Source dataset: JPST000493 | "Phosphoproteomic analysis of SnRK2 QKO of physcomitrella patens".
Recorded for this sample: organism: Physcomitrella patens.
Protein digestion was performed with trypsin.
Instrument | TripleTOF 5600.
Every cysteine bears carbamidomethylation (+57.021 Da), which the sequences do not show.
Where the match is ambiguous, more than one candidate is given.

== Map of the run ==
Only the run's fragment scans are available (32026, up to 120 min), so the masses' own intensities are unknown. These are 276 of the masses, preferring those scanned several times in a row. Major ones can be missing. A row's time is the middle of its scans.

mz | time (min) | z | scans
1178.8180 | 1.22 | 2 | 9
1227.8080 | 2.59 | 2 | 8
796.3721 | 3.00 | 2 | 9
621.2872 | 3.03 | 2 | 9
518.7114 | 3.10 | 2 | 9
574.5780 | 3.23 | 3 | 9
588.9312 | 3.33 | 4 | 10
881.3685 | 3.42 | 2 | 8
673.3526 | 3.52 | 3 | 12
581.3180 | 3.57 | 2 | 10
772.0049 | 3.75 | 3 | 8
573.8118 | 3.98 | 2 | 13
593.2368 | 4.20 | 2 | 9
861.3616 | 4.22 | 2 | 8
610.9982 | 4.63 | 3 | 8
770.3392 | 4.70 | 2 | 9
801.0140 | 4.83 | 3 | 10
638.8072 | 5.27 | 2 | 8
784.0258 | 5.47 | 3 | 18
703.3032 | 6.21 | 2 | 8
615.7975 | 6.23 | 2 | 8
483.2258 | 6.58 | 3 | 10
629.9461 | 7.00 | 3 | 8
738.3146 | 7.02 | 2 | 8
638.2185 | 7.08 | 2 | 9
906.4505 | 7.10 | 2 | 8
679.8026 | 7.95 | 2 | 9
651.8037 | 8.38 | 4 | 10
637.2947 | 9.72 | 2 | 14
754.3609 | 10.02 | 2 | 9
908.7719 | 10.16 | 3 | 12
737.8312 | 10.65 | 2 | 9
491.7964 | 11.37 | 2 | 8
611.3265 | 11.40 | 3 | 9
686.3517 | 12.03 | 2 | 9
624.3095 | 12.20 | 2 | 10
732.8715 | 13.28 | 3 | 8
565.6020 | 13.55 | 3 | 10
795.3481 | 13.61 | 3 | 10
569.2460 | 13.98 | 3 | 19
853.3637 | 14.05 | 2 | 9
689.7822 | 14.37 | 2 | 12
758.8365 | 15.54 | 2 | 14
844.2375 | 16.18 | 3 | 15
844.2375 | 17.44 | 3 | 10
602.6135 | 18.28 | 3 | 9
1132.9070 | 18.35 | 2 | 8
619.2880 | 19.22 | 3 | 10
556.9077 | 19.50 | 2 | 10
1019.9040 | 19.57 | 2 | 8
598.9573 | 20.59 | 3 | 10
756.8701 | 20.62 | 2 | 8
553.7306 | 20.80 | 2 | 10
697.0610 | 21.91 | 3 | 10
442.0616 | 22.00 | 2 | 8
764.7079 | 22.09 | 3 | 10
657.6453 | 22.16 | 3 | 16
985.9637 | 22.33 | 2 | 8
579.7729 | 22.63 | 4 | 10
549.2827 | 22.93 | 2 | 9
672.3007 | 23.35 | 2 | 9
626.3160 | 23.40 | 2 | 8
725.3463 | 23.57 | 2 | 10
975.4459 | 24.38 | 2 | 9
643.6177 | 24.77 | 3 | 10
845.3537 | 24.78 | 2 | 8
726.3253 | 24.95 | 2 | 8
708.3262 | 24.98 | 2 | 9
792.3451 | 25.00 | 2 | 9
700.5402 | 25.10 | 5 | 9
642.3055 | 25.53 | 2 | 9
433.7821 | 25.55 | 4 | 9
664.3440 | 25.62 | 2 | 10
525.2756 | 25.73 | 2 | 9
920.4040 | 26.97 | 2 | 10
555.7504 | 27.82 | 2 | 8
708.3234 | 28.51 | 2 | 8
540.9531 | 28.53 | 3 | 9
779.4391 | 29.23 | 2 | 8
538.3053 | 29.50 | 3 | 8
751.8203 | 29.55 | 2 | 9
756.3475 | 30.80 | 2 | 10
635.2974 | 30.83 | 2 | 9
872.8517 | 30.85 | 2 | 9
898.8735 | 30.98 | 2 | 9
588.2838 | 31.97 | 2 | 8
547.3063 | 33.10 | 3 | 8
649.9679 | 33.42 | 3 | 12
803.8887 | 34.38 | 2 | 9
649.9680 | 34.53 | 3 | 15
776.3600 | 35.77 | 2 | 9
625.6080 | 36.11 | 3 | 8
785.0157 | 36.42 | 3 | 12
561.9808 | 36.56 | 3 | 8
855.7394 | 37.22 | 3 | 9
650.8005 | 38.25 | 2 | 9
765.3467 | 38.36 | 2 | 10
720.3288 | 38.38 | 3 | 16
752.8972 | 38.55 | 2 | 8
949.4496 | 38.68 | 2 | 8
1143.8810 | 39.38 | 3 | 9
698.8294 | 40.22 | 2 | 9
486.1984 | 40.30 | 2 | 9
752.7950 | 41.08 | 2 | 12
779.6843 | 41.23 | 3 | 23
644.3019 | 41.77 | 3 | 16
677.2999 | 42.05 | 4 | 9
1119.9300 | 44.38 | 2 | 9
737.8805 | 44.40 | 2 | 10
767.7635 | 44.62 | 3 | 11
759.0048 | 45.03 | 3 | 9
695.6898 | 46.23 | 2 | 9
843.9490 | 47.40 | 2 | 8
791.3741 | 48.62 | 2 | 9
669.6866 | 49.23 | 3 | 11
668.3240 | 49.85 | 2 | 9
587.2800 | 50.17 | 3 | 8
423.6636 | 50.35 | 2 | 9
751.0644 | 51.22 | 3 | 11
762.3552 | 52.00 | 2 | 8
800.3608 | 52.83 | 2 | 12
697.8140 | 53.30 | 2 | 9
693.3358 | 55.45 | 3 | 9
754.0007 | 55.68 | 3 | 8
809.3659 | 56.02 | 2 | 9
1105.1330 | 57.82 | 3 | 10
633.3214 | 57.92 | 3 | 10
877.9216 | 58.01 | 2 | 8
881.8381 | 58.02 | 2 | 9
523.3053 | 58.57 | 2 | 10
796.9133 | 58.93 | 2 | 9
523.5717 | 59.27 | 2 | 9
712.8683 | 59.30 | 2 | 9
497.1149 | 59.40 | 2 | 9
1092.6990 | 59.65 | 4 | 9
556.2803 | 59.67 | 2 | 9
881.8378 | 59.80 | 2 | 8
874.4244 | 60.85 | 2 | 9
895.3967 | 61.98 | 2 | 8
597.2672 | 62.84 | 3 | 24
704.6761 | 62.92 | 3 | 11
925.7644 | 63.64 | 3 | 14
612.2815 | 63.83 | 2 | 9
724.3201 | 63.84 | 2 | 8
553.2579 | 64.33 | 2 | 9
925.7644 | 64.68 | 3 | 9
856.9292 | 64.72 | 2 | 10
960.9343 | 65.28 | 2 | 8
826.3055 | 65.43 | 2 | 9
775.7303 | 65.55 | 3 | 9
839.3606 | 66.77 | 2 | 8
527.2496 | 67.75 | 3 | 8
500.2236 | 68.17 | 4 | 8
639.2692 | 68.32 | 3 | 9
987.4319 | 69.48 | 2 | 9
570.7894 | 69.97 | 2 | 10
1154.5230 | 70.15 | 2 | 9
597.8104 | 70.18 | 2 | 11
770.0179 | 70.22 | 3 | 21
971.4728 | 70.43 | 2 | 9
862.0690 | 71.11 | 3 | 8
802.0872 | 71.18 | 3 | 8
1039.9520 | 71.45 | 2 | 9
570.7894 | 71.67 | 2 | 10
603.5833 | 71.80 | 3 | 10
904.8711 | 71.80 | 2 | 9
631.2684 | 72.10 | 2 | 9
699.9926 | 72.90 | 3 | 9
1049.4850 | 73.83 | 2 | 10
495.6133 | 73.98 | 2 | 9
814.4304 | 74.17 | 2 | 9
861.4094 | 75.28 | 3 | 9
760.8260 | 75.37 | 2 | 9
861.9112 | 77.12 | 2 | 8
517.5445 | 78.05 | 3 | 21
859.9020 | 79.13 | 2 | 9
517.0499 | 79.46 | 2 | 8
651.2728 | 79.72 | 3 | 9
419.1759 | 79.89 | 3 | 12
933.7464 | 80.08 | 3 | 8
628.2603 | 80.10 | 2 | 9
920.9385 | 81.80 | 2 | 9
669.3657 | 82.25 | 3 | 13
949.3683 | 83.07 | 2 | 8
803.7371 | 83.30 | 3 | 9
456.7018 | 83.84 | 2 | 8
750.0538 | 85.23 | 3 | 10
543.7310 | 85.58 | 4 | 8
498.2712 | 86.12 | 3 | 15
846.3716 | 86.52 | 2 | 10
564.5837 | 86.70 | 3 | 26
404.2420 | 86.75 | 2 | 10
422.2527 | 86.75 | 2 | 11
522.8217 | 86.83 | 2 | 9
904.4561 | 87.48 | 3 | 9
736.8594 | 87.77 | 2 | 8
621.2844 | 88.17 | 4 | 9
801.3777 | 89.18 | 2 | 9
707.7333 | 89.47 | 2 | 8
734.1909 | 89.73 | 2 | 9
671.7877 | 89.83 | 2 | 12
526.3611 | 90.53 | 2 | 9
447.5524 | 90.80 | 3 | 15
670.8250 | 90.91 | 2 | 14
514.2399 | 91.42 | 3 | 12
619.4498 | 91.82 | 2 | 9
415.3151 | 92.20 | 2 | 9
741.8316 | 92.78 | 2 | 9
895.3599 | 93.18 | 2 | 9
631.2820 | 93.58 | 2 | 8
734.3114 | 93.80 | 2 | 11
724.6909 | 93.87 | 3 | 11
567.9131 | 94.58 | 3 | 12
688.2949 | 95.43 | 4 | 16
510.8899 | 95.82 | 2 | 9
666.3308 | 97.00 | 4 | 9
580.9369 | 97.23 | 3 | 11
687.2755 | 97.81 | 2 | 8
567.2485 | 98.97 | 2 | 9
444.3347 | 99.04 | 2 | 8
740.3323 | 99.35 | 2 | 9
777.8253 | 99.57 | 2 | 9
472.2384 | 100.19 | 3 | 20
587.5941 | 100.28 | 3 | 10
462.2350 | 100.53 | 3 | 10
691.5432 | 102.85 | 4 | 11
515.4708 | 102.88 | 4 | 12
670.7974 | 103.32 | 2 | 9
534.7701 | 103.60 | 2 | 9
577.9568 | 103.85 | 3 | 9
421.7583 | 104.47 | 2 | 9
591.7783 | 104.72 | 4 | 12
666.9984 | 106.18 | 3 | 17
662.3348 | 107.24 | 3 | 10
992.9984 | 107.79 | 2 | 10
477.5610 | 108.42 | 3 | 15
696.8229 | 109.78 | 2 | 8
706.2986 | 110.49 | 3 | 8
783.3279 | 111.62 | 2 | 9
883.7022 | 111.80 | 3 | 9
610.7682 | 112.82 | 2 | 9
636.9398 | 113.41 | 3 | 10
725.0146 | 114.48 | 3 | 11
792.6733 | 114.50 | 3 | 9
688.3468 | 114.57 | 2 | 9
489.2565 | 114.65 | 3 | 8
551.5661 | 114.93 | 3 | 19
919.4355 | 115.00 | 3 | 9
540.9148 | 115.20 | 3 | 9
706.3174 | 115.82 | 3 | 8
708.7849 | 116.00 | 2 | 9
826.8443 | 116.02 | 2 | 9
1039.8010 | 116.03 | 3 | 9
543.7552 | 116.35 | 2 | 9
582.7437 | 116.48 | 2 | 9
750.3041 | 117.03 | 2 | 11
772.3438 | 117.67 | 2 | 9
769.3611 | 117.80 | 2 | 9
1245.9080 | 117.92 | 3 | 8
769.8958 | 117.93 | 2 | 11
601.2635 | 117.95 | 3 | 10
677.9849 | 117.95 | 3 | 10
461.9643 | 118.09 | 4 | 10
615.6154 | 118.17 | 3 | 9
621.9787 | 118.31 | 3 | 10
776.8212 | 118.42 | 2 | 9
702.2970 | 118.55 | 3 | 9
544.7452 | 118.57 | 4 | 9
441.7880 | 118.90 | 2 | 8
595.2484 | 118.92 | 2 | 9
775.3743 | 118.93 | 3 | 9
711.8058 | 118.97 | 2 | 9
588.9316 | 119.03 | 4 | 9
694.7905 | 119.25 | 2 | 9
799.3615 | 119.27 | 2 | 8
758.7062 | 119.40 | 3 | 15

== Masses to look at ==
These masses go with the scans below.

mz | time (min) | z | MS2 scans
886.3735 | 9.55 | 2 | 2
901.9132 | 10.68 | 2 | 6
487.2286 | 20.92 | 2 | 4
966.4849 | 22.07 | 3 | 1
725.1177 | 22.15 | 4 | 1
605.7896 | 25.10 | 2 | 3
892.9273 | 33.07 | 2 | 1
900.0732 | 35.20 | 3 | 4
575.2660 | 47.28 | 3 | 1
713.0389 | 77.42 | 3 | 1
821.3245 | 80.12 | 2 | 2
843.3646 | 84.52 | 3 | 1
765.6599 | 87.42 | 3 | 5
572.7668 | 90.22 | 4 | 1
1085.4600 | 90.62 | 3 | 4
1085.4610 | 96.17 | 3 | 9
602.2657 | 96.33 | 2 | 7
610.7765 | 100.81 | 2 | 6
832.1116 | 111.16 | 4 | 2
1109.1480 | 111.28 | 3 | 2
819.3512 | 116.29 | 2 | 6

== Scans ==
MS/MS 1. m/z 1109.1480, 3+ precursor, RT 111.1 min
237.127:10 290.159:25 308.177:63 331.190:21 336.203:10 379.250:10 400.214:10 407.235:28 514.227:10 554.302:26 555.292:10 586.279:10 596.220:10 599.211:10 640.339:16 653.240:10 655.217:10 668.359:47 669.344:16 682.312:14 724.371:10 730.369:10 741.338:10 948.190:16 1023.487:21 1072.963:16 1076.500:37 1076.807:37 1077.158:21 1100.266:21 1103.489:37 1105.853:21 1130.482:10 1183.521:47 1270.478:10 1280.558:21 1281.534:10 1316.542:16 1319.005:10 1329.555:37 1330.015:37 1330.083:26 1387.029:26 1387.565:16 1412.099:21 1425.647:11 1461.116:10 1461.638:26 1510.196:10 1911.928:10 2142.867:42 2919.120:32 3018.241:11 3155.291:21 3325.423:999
Peptide: AVHVFNPESSDPSSSNQQNEDEVSSRS(+79.97)PSK
Probability correct: 0.65
Not ruled out: AVHVFNPESSDPSSSNQQNEDEVSS(+79.97)RSPSK (0.05); AVHVFNPESSDPSSSNQQNEDEVS(+79.97)SRSPSK (0.05)
Identified fragments for the first candidate:
290.159  b3-H2O
308.177  b3
331.190  y3
336.203  internal VHV
400.214  y4-H3PO4
407.235  b4
554.302  b5
668.359  b6
730.369  y7-H3PO4
741.338  y6
1076.500  parent-H3PO4+++
1103.489  parent-NH3+++
1183.521  b11
1280.558  y24-H3PO4++
1329.555  y24++
2142.867  y19
2919.120  y26
3018.241  y27
3155.291  y28

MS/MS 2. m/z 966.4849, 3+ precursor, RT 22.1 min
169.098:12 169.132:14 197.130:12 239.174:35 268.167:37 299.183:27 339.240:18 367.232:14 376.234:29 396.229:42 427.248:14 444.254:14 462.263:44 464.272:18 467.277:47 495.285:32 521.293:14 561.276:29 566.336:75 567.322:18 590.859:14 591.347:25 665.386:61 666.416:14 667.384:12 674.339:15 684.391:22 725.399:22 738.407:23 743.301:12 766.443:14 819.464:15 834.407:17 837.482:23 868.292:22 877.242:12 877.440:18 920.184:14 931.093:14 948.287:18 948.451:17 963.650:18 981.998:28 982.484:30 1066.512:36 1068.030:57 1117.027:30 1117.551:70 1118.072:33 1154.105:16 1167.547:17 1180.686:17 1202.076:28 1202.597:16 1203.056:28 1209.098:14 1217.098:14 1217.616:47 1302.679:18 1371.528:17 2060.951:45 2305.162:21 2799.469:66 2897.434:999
Peptide: VPAVQAVTAPTAEDEAS(+79.97)PRKDEAPVIR
Probability correct: 0.99
Identified fragments:
169.132  a2
197.130  b2
268.167  b3
339.240  a4
367.232  b4
464.272  y8++
495.285  b5
566.336  b6
665.386  b7
667.384  y6-NH3
674.339  y11++
684.391  y6
725.399  y13-H3PO4++
766.443  b8
819.464  b9-H2O
837.482  b9
981.998  y18-H3PO4++
1066.512  y19++
1068.030  y20-H3PO4++
1117.027  y20++
1180.686  y10
1202.076  y22++
1217.098  y23-H3PO4++
2060.951  y18
2305.162  y22-H3PO4
2897.434  parent

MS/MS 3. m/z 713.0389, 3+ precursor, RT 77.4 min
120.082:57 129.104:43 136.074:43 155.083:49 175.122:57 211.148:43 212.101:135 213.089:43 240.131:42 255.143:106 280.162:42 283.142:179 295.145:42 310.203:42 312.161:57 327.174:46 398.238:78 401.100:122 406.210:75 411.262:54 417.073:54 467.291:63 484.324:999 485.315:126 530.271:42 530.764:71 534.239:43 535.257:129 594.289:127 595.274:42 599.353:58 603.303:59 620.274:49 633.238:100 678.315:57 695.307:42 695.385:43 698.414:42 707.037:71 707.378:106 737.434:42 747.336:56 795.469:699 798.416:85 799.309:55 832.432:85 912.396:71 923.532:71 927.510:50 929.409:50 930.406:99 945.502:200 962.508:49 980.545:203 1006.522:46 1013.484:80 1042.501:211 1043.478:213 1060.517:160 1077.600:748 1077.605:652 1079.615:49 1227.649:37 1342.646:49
Peptide: QPS(+79.97)KEPSLIPGGAPVDPLVR
Probability correct: 0.75
Not ruled out: QPSKEPS(+79.97)LIPGGAPVDPLVR (0.15)
Identified fragments for the first candidate:
155.083  internal PG
175.122  y1
212.101  internal PGG
213.089  internal DP
283.142  internal PGGA
295.145  b3-H3PO4
398.238  y7++
411.262  internal PSLI
467.291  y4-NH3
484.324  y4
530.764  b9++
599.353  y5
633.238  b5-NH3
698.414  y6
707.037  parent-H2O+++
707.378  parent-NH3+++
795.469  y7
923.532  y9
929.409  b8-H2O
930.406  b8-NH3
980.545  y10
1042.501  b9-H2O
1043.478  b9-NH3
1060.517  b9
1077.605  y11
1342.646  b13

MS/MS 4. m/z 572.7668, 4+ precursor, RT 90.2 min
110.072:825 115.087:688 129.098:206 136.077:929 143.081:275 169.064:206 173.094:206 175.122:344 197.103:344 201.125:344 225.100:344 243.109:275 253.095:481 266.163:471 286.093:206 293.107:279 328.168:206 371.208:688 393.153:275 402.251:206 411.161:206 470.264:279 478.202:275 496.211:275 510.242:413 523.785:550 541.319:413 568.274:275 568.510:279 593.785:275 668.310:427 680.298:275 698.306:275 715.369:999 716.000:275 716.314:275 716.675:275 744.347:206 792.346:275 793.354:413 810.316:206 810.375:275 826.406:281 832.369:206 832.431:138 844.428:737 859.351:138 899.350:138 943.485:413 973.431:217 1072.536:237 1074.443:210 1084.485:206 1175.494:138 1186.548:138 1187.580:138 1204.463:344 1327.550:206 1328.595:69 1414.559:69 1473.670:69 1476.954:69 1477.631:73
Peptide: AATGVHDSAYEGGEVESSAVSHK
Probability correct: 0.99
Identified fragments:
110.072  imm. H
115.087  a2
136.077  imm. Y
143.081  b2
197.103  internal SH-CO
225.100  internal SH
253.095  internal HD
266.163  y2-H2O
371.208  y3
411.161  internal HDSA
470.264  y4
541.319  y5
568.274  parent-H2O++++
568.510  parent-NH3++++
593.785  y12++
715.369  y7
716.000  y21+++
810.375  b9
826.406  y8-H2O
844.428  y8
943.485  y9
973.431  b10
1072.536  y10
1084.485  b11-H2O
1186.548  y12
1327.550  b14-H2O

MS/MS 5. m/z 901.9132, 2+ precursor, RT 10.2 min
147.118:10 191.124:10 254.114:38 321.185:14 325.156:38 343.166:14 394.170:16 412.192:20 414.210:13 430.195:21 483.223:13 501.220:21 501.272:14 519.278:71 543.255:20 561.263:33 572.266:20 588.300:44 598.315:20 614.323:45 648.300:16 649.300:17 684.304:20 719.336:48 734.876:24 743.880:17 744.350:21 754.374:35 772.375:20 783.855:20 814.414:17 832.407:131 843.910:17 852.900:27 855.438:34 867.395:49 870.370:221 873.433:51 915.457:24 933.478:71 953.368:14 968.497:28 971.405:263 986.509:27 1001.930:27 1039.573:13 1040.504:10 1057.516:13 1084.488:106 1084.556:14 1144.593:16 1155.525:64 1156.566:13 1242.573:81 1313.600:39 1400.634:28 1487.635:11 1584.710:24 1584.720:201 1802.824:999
Peptide: AFPSSASAITPSS(+79.97)PTSSK
Probability correct: 0.95
Identified fragments:
430.195  internal PSSAS
501.272  y5-H2O
519.278  y5
543.255  b6-H2O
561.263  b6
588.300  y6-H3PO4
648.300  b7
719.336  b8
743.880  y16-H3PO4++
744.350  y15++
772.375  y8-H3PO4
783.855  y16-H2O++
814.414  b9-H2O
832.407  b9
870.370  y8
873.433  y9-H3PO4
915.457  b10-H2O
933.478  b10
971.405  y9
986.509  y10-H3PO4
1084.488  y10
1144.593  y12-H3PO4
1155.525  y11
1242.573  y12
1313.600  y13
1400.634  y14
1487.635  y15
1584.720  y16
1802.824  parent

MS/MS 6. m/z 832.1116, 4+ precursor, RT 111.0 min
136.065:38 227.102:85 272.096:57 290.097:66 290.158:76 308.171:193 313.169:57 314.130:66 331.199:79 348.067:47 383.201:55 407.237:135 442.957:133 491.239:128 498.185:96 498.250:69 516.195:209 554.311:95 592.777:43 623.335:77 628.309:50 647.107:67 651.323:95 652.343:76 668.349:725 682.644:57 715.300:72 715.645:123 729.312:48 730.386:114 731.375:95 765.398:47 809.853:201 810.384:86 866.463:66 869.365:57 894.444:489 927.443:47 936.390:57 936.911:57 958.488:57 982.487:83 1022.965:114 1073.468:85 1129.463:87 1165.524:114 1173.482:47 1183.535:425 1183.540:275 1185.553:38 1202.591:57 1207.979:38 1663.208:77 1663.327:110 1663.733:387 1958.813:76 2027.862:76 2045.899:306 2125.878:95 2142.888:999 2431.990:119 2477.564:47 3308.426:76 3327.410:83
Peptide: AVHVFNPESSDPSSSNQQNEDEVSSRS(+79.97)PSK
Probability correct: 0.60
Not ruled out: AVHVFNPESSDPSSSNQQNEDEVSS(+79.97)RSPSK (0.15); AVHVFNPESSDPSSSNQQNEDEVS(+79.97)SRSPSK (0.15)
Identified fragments for the first candidate:
227.102  internal PE
290.097  internal SSD
290.158  b3-H2O
308.171  b3
331.199  y3
383.201  b7++
407.237  b4
491.239  b9++
516.195  internal PESSD
554.311  b5
651.323  b6-NH3
668.349  b6
730.386  y7-H3PO4
765.398  b7
894.444  b8
927.443  y8
936.390  y16++
958.488  y9-H3PO4
1022.965  y19-H3PO4++
1129.463  y20++
1165.524  b11-H2O
1183.540  b11
1207.979  y22-NH3++
1663.208  parent++
1958.813  y17
2027.862  y18-H2O
2125.878  y19-NH3
2142.888  y19
2431.990  y22

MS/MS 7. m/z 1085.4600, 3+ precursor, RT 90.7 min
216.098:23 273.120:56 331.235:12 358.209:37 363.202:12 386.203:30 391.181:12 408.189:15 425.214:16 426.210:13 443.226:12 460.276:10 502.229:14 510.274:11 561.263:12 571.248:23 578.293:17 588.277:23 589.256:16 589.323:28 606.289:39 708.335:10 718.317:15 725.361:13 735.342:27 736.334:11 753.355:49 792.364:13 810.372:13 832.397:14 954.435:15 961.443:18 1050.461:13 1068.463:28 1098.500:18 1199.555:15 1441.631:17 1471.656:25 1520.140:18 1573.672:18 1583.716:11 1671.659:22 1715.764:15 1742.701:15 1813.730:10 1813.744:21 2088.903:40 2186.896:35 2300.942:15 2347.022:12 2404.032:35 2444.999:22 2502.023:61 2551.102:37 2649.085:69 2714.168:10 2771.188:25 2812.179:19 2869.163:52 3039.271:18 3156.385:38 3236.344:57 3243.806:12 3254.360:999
Peptide: SQGLGYFGGSNPFEAATM(+15.99)GS(+79.97)THEQDEEALK
Probability correct: 0.55
Not ruled out: SQGLGYFGGSNPFEAAT(+79.97)M(+15.99)GSTHEQDEEALK (0.40)
Identified fragments for the first candidate:
216.098  b2
273.120  b3
331.235  y3
358.209  a4
386.203  b4
408.189  y7-NH3++
425.214  b5-H2O
443.226  b5
460.276  y4
578.293  a6
588.277  b6-H2O
589.256  b6-NH3
589.323  y5
606.289  b6
725.361  a7
735.342  b7-H2O
736.334  b7-NH3
753.355  b7
792.364  b8-H2O
810.372  b8
832.397  y7
954.435  b10
961.443  y8
1050.461  b11-H2O
1068.463  b11
1098.500  y9
1199.555  y10
1441.631  b14
1520.140  y28++
1573.672  y14-H3PO4
1583.716  b16
1671.659  y14
1715.764  y16-H3PO4
1742.701  y15
1813.730  y16
2088.903  y19-H3PO4
2186.896  y19
2300.942  y20
2347.022  y22-H3PO4
2404.032  y23-H3PO4
2444.999  y22
2502.023  y23
2551.102  y24-H3PO4
2649.085  y24
2714.168  y25-H3PO4
2771.188  y26-H3PO4
2812.179  y25
2869.163  y26
3039.271  y28
3254.360  parent

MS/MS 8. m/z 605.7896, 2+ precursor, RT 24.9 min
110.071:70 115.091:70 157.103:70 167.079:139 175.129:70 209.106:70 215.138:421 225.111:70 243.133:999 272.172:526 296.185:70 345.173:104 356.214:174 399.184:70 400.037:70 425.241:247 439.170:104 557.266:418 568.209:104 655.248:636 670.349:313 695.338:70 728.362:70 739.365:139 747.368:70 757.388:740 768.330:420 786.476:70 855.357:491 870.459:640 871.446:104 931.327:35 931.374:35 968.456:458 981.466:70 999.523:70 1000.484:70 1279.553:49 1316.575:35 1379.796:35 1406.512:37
Peptide: IEISLSES(+79.97)PR
Probability correct: 0.99
Identified fragments:
215.138  a2
243.133  b2
272.172  y2
356.214  b3
425.241  b4-H2O
439.170  y3
557.266  y5-H3PO4
568.209  y4
655.248  y5
670.349  y6-H3PO4
757.388  y7-H3PO4
768.330  y6
855.357  y7
870.459  y8-H3PO4
968.456  y8
999.523  y9-H3PO4

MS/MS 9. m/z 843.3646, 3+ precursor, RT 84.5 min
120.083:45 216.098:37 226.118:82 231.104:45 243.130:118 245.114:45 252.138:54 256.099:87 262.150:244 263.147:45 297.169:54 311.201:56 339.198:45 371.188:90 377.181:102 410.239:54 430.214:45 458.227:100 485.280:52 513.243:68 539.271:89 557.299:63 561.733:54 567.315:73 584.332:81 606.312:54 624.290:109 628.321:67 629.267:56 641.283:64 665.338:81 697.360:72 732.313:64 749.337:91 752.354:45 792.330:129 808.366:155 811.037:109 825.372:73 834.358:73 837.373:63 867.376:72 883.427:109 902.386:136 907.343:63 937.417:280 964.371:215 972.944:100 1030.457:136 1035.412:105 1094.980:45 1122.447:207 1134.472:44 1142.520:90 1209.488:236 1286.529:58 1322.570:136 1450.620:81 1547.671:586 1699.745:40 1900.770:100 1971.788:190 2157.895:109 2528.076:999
Peptide: GALESVAS(+79.97)WPGALSSAGDYHDDSR
Probability correct: 0.99
Identified fragments:
216.098  internal SAG
226.118  internal PGA
262.150  y2
371.188  b4
377.181  y3
458.227  b5
557.299  b6
561.733  y10++
628.321  b7
629.267  y5
697.360  b8-H3PO4
792.330  y6
837.373  parent-H2O+++
867.376  y16++
883.427  b9-H3PO4
907.343  y7
937.417  y18-H3PO4++
964.371  y8
1030.457  y20-H3PO4++
1035.412  y9
1094.980  y21-H3PO4++
1122.447  y10
1209.488  y11
1322.570  y12
1450.620  y14
1547.671  y15
1900.770  y17
1971.788  y18
2157.895  y20
2528.076  parent

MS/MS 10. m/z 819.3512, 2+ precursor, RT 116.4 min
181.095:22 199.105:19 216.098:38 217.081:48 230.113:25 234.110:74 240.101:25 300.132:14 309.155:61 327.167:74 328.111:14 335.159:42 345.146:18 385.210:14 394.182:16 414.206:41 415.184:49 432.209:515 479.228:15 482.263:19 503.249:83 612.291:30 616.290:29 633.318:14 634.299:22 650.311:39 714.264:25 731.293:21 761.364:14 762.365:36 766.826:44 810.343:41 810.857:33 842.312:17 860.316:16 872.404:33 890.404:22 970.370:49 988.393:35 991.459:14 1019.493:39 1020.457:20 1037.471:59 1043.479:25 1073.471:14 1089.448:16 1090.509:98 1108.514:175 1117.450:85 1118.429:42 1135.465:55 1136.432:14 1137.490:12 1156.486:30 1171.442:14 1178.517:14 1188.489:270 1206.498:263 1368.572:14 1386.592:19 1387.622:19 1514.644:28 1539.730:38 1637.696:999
Peptide: EGS(+79.97)QLHQQFAPTQS
Probability correct: 0.99
Identified fragments:
216.098  y2-H2O
217.081  y2-NH3
230.113  internal TQ
234.110  y2
309.155  internal PTQ-H2O
327.167  internal PTQ
335.159  y3
394.182  internal HQQ
414.206  y4-H2O
415.184  y4-NH3
432.209  y4
503.249  y5
634.299  b6-H3PO4
650.311  y6
714.264  b6-H2O
762.365  b7-H3PO4
766.826  b13++
810.343  parent-H2O++
842.312  b7-H2O
860.316  b7
890.404  b8-H3PO4
970.370  b8-H2O
988.393  b8
1037.471  b9-H3PO4
1043.479  y9
1108.514  b10-H3PO4
1117.450  b9-H2O
1118.429  b9-NH3
1135.465  b9
1188.489  b10-H2O
1206.498  b10
1386.592  b12-H2O
1514.644  b13-H2O
1637.696  parent

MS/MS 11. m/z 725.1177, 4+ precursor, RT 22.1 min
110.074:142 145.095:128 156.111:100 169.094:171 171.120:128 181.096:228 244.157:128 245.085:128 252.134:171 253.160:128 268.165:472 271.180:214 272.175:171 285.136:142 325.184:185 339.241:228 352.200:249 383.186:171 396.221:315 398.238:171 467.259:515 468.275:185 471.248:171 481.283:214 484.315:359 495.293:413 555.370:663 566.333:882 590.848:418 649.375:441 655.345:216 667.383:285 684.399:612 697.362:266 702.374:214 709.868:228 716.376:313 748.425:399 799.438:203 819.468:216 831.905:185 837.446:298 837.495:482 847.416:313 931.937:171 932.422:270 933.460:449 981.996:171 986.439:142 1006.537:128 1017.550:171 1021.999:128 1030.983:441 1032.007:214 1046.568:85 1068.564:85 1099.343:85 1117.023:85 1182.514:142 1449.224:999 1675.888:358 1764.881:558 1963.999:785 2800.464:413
Same neutral mass as scan 2, at another charge and at about the same time. Shared peaks include that scan's b3, b5, b6, b9, y6 and y20++.
Peptide: VPAVQAVTAPTAEDEAS(+79.97)PRKDEAPVIR
Probability correct: 0.99
Identified fragments:
268.165  b3
271.180  y2-NH3
398.238  internal VQAV
467.259  internal PAVQA
484.315  y4
495.293  b5
555.370  y5
566.333  b6
590.848  y10++
667.383  y6-NH3
684.399  y6
697.362  internal PRKDEA
709.868  y12++
748.425  b8-H2O
799.438  y7
819.468  b9-H2O
831.905  y14++
837.495  b9
847.416  y15-H3PO4++
931.937  y16++
933.460  y26+++
981.996  y18-H3PO4++
1021.999  y18-H2O++
1030.983  y18++
1117.023  y20++
1449.224  parent++
1764.881  y16-H3PO4

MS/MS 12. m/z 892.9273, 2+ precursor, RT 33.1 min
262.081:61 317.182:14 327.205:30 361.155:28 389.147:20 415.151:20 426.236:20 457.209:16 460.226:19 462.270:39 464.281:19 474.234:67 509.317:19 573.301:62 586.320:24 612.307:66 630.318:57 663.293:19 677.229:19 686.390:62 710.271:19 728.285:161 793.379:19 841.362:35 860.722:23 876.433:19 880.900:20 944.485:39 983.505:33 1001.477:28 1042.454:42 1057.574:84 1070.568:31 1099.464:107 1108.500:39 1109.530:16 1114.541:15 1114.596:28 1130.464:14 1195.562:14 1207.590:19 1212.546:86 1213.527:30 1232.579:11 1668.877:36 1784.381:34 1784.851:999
Peptide: LVNM(+15.99)VLGSNLPSETS(+79.97)K
Probability correct: 0.60
Not ruled out: LVNM(+15.99)VLGSNLPSET(+79.97)SK (0.35)
Identified fragments for the first candidate:
317.182  y3-H3PO4
327.205  b3
361.155  internal VNM(+15.99)
415.151  y3
457.209  b4-NH3
474.234  b4
573.301  b5
630.318  y6-H3PO4
686.390  b6
710.271  y6-H2O
728.285  y6
841.362  y7
944.485  b9
1001.477  y10-H3PO4
1042.454  y9
1057.574  b10
1099.464  y10
1114.596  y11-H3PO4
1212.546  y11
1784.851  parent

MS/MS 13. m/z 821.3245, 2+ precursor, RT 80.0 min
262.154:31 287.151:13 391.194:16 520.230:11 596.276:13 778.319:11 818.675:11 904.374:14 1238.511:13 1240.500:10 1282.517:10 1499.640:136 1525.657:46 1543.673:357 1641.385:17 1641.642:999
Peptide: FREYTS(+79.97)EEEESR
Probability correct: 0.60
Not ruled out: FREYT(+79.97)SEEEESR (0.30)
Identified fragments for the first candidate:
262.154  y2
287.151  b2-NH3
391.194  y3
520.230  y4
596.276  b4
778.319  y6
1240.500  y10-H3PO4
1282.517  b10-H3PO4
1641.642  parent

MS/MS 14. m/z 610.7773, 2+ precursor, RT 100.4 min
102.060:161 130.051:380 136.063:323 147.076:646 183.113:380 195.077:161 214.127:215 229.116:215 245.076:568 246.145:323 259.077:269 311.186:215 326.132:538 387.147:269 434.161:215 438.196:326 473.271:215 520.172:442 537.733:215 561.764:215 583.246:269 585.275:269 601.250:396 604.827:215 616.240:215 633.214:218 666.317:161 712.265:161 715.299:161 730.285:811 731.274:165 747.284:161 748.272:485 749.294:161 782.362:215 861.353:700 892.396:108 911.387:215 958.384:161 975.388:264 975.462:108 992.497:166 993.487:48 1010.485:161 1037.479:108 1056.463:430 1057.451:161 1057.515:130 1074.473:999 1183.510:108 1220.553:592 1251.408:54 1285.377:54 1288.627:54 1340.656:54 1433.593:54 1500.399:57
Peptide: EVDEQM(+15.99)INVQ
Probability correct: 0.50
Not ruled out: EVDEQM(+15.99)LNVQ (0.50)
Identified fragments for the first candidate:
130.051  y1-NH3
147.076  y1
229.116  b2
245.076  internal DE
246.145  y2
326.132  b3-H2O
473.271  y4
520.172  internal DEQM(+15.99)
583.246  b5-H2O
601.250  b5
730.285  b6-H2O
748.272  b6
861.353  b7
958.384  b8-NH3
1056.463  b9-H2O
1057.451  b9-NH3
1074.473  b9

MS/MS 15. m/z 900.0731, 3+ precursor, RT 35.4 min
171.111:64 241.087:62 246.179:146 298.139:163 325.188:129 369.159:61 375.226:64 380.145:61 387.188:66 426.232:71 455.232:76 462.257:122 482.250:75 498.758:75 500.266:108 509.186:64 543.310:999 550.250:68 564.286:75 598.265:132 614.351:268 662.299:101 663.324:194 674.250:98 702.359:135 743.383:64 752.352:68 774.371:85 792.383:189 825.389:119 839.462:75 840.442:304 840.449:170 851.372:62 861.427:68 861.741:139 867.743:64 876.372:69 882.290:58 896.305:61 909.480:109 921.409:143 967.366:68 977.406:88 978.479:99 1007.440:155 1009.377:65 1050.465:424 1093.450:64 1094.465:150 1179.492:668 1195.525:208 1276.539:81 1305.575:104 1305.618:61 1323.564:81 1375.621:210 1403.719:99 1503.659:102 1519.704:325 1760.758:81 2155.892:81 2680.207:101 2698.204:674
Peptide: AVISEYEEEEPVQT(+79.97)SSPQ(+0.98)APAEVK
Probability correct: 0.90
Identified fragments:
171.111  b2
246.179  y2
298.139  internal PQ(+0.98)A
325.188  internal PVQ
375.226  y3
380.145  internal SEY
455.232  y9-H2O++
482.250  b5-H2O
498.758  y10-H2O++
500.266  b5
509.186  internal SEYE
543.310  y5
598.265  y11++
614.351  y6
662.299  y12++
663.324  b6
743.383  y7
774.371  b7-H2O
792.383  b7
840.449  y8
909.480  y9-H2O
921.409  b8
1050.465  b9
1179.492  b10
1195.525  y11
1276.539  b11
1305.575  y12-H2O
1323.564  y12
1375.621  b12
1503.659  b13
1519.704  y14
1760.758  b16-H3PO4
2155.892  b19
2698.204  parent

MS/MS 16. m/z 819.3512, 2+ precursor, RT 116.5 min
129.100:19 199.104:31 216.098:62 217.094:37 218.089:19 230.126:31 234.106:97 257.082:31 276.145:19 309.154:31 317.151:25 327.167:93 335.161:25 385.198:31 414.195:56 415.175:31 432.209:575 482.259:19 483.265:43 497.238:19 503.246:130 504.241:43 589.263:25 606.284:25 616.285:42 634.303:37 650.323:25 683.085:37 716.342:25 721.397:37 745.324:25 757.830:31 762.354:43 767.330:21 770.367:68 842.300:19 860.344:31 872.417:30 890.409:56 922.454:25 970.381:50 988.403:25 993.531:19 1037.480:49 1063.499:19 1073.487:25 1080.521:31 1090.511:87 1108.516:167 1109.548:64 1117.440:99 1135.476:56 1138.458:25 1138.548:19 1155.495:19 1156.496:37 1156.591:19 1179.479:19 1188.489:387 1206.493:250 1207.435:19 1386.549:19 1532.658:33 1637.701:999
Same precursor as scan 10 and at about the same time. The peaks in common include scan 10's b8, b9, b10, y2, y3, y4, y5 and y6.
Peptide: EGS(+79.97)QLHQQFAPTQS
Probability correct: 0.99
Identified fragments:
216.098  y2-H2O
234.106  y2
317.151  y3-H2O
335.161  y3
414.195  y4-H2O
432.209  y4
497.238  b5-H3PO4
503.246  y5
634.303  b6-H3PO4
650.323  y6
757.830  b13-H2O++
762.354  b7-H3PO4
770.367  parent-H3PO4++
860.344  b7
890.409  b8-H3PO4
970.381  b8-H2O
988.403  b8
1037.480  b9-H3PO4
1108.516  b10-H3PO4
1117.440  b9-H2O
1135.476  b9
1138.548  y10-H2O
1156.591  y10
1188.489  b10-H2O
1206.493  b10
1532.658  b13

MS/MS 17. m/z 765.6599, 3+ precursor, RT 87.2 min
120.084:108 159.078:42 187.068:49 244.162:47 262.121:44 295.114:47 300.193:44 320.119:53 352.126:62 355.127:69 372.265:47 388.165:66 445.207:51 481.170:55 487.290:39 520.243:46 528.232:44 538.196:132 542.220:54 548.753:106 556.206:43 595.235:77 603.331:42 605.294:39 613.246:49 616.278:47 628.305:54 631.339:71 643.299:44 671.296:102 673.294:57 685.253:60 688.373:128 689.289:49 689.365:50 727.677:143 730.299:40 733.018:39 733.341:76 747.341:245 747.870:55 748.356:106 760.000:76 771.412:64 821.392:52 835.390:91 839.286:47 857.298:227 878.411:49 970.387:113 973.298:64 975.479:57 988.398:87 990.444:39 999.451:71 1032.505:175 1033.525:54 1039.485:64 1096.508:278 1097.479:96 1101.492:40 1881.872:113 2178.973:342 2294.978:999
Peptide: EGEGS(+79.97)GGFGDLIGGFM(+15.99)GGSDKPK
Probability correct: 0.99
Identified fragments:
159.078  a2
187.068  b2
244.162  y2
355.127  b4-H2O
372.265  y3
487.290  y4
520.243  y10++
548.753  y11++
556.206  b7-H3PO4
605.294  y12++
631.339  y6
688.373  y7
747.870  y15++
821.392  y16++
835.390  y8
878.411  y18++
973.298  b10
988.398  b11-H3PO4
990.444  y20++
1032.505  y11-CH4SO
1039.485  y10
1096.508  y11
1101.492  b12-H3PO4
1881.872  y20-H3PO4

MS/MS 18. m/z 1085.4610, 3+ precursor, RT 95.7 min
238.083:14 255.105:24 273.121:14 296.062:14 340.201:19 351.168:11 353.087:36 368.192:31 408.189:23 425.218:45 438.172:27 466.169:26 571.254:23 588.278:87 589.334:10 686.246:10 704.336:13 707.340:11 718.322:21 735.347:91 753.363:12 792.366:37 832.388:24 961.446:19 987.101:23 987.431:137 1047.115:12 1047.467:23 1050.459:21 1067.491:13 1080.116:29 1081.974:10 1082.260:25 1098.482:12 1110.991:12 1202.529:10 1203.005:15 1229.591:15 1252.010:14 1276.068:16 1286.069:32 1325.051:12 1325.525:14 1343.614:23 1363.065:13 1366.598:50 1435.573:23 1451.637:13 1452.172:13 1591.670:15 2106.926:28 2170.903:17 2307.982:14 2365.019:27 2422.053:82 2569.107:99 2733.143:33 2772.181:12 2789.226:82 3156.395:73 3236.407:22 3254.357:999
Peptide: S(+79.97)QGLGYFGGSNPFEAATM(+15.99)GSTHEQDEEALK
Probability correct: 0.90
Identified fragments:
255.105  b3-H3PO4
296.062  b2
353.087  b3
368.192  b4-H3PO4
408.189  y7-NH3++
425.218  b5-H3PO4
438.172  a4
466.169  b4
588.278  b6-H3PO4
686.246  b6
704.336  y6
735.347  b7-H3PO4
792.366  b8-H3PO4
961.446  y8
987.101  y28+++
1050.459  b11-H3PO4
1098.482  b22-H3PO4++
1110.991  y20++
1202.529  y23-H2O++
1203.005  y23-NH3++
1276.068  y24-H2O++
1343.614  y12
1366.598  y25++
1451.637  y27++
1591.670  y14
2106.926  y19
2307.982  y21
2365.019  y22
2422.053  y23
2569.107  y24
2772.181  y26-NH3
2789.226  y26
3254.357  parent

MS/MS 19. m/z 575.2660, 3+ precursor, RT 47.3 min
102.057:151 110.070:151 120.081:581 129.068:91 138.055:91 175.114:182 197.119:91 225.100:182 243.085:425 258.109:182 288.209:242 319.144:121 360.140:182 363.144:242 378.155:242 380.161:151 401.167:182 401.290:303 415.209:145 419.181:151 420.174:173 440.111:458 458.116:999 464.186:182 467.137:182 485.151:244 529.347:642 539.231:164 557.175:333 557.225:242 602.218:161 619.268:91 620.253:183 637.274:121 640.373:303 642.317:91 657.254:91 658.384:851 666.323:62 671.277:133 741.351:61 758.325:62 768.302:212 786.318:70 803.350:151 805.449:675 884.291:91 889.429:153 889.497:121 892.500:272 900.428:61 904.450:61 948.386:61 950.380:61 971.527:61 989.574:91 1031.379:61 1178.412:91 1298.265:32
Peptide: QNHTSS(+79.97)PSFEQLIR
Probability correct: 0.75
Not ruled out: QNHTS(+79.97)SPSFEQLIR (0.20)
Identified fragments for the first candidate:
102.057  imm. E
110.070  imm. H
120.081  imm. F
225.100  b2-H2O
258.109  internal EQ
319.144  b6-H3PO4++
363.144  b3-NH3
380.161  b3
401.290  y3
464.186  b4-NH3
529.347  y4
637.274  b6-H3PO4
640.373  y5-H2O
658.384  y5
741.351  y12++
805.449  y6
892.500  y7
971.527  y8-H2O
1178.412  b10-NH3

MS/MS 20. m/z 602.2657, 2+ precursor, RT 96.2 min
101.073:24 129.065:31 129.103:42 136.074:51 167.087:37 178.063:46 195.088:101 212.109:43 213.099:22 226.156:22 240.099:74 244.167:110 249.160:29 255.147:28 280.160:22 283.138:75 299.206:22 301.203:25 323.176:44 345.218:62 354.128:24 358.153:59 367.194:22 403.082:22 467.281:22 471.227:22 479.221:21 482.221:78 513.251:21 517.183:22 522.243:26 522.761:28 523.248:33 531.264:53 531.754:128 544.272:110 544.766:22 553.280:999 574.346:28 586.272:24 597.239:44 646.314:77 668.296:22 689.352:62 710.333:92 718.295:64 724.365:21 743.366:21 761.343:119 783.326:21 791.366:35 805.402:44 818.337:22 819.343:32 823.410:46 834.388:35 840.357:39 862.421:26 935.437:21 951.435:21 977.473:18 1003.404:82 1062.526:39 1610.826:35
Peptide: SLYGDEGYGSR
Probability correct: 0.35
Identified fragments:
136.074  imm. Y
668.296  y6
783.326  y7
840.357  y8
1003.404  y9

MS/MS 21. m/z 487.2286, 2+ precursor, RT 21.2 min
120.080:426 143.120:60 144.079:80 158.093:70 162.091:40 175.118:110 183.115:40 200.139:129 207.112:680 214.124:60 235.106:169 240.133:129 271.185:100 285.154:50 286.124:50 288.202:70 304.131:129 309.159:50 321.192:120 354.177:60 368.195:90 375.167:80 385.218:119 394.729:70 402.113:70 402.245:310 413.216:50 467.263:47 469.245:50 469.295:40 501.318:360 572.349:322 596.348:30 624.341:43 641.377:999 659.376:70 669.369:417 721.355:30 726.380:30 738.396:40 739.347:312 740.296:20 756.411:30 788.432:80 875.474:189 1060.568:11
Peptide: SFS(+79.97)AVNLR
Probability correct: 0.99
Identified fragments:
120.080  imm. F
158.093  y1-NH3
175.118  y1
207.112  a2
235.106  b2
285.154  internal AVN
288.202  y2
304.131  b3-H3PO4
321.192  y6-H3PO4++
375.167  b4-H3PO4
385.218  y3-NH3
394.729  y7-H3PO4++
402.245  y3
501.318  y4
572.349  y5
641.377  y6-H3PO4
739.347  y6
788.432  y7-H3PO4

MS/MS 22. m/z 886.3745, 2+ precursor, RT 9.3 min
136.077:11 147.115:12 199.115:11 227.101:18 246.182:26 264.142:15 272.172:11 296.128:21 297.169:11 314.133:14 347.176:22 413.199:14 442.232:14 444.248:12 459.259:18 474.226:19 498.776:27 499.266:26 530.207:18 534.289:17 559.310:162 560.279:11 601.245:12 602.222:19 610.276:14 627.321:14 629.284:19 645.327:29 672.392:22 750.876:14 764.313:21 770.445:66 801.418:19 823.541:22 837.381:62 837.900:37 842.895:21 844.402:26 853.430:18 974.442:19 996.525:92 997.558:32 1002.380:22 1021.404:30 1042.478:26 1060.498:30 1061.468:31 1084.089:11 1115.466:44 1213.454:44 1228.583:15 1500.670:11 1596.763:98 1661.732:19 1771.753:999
Peptide: APGGYNS(+79.97)DEEIPSEVK
Probability correct: 0.90
Identified fragments:
136.077  imm. Y
147.115  y1
246.182  y2
444.248  y4-H2O
559.310  y5
672.392  y6
837.381  parent-H3PO4++
1002.380  b10-H3PO4
1115.466  b11-H3PO4
1213.454  b11
1228.583  y11-H3PO4
1771.753  parent

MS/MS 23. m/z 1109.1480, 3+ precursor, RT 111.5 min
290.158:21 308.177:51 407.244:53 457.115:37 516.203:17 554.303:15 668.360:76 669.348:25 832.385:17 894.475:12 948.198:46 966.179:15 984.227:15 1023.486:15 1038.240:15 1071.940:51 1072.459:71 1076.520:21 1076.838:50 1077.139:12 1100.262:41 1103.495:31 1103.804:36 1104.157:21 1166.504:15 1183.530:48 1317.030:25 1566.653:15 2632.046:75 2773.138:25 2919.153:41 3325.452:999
Peptide: AVHVFNPESSDPSSSNQQNEDEVSSRS(+79.97)PSK
Probability correct: 0.30
Not ruled out: AVHVFNPESSDPSSSNQQNEDEVSSRSPS(+79.97)K (0.10); AVHVFNPESSDPSSSNQQNEDEVSS(+79.97)RSPSK (0.05); AVHVFNPESSDPSSSNQQNEDEVS(+79.97)SRSPSK (0.05)
Identified fragments for the first candidate:
290.158  b3-H2O
308.177  b3
407.244  b4
554.303  b5
668.360  b6
1071.940  y19++
1166.504  b11-NH3
1183.530  b11
2919.153  y26

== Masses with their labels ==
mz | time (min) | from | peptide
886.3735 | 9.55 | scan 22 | APGGYNS(+79.97)DEEIPSEVK
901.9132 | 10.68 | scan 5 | AFPSSASAITPSS(+79.97)PTSSK
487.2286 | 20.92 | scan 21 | SFS(+79.97)AVNLR
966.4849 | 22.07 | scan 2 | VPAVQAVTAPTAEDEAS(+79.97)PRKDEAPVIR
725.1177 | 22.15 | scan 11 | VPAVQAVTAPTAEDEAS(+79.97)PRKDEAPVIR
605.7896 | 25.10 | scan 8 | IEISLSES(+79.97)PR
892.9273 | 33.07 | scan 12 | LVNM(+15.99)VLGSNLPSETS(+79.97)K (site uncertain)
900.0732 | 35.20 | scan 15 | AVISEYEEEEPVQT(+79.97)SSPQ(+0.98)APAEVK
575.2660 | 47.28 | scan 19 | QNHTSS(+79.97)PSFEQLIR (site uncertain)
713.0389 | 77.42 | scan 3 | QPS(+79.97)KEPSLIPGGAPVDPLVR (site uncertain)
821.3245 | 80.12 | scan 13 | FREYTS(+79.97)EEEESR (site uncertain)
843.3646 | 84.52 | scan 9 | GALESVAS(+79.97)WPGALSSAGDYHDDSR
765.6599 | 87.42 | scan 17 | EGEGS(+79.97)GGFGDLIGGFM(+15.99)GGSDKPK
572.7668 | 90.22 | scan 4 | AATGVHDSAYEGGEVESSAVSHK
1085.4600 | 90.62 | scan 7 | SQGLGYFGGSNPFEAATM(+15.99)GS(+79.97)THEQDEEALK (site uncertain)
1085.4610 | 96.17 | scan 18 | S(+79.97)QGLGYFGGSNPFEAATM(+15.99)GSTHEQDEEALK
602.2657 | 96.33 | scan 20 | SLYGDEGYGSR (only a guess)
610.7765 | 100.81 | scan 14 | EVDEQM(+15.99)INVQ (I or L uncertain)
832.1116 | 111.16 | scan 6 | AVHVFNPESSDPSSSNQQNEDEVSSRS(+79.97)PSK (site uncertain)
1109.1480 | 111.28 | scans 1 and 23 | AVHVFNPESSDPSSSNQQNEDEVSSRS(+79.97)PSK (uncertain)
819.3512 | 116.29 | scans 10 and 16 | EGS(+79.97)QLHQQFAPTQS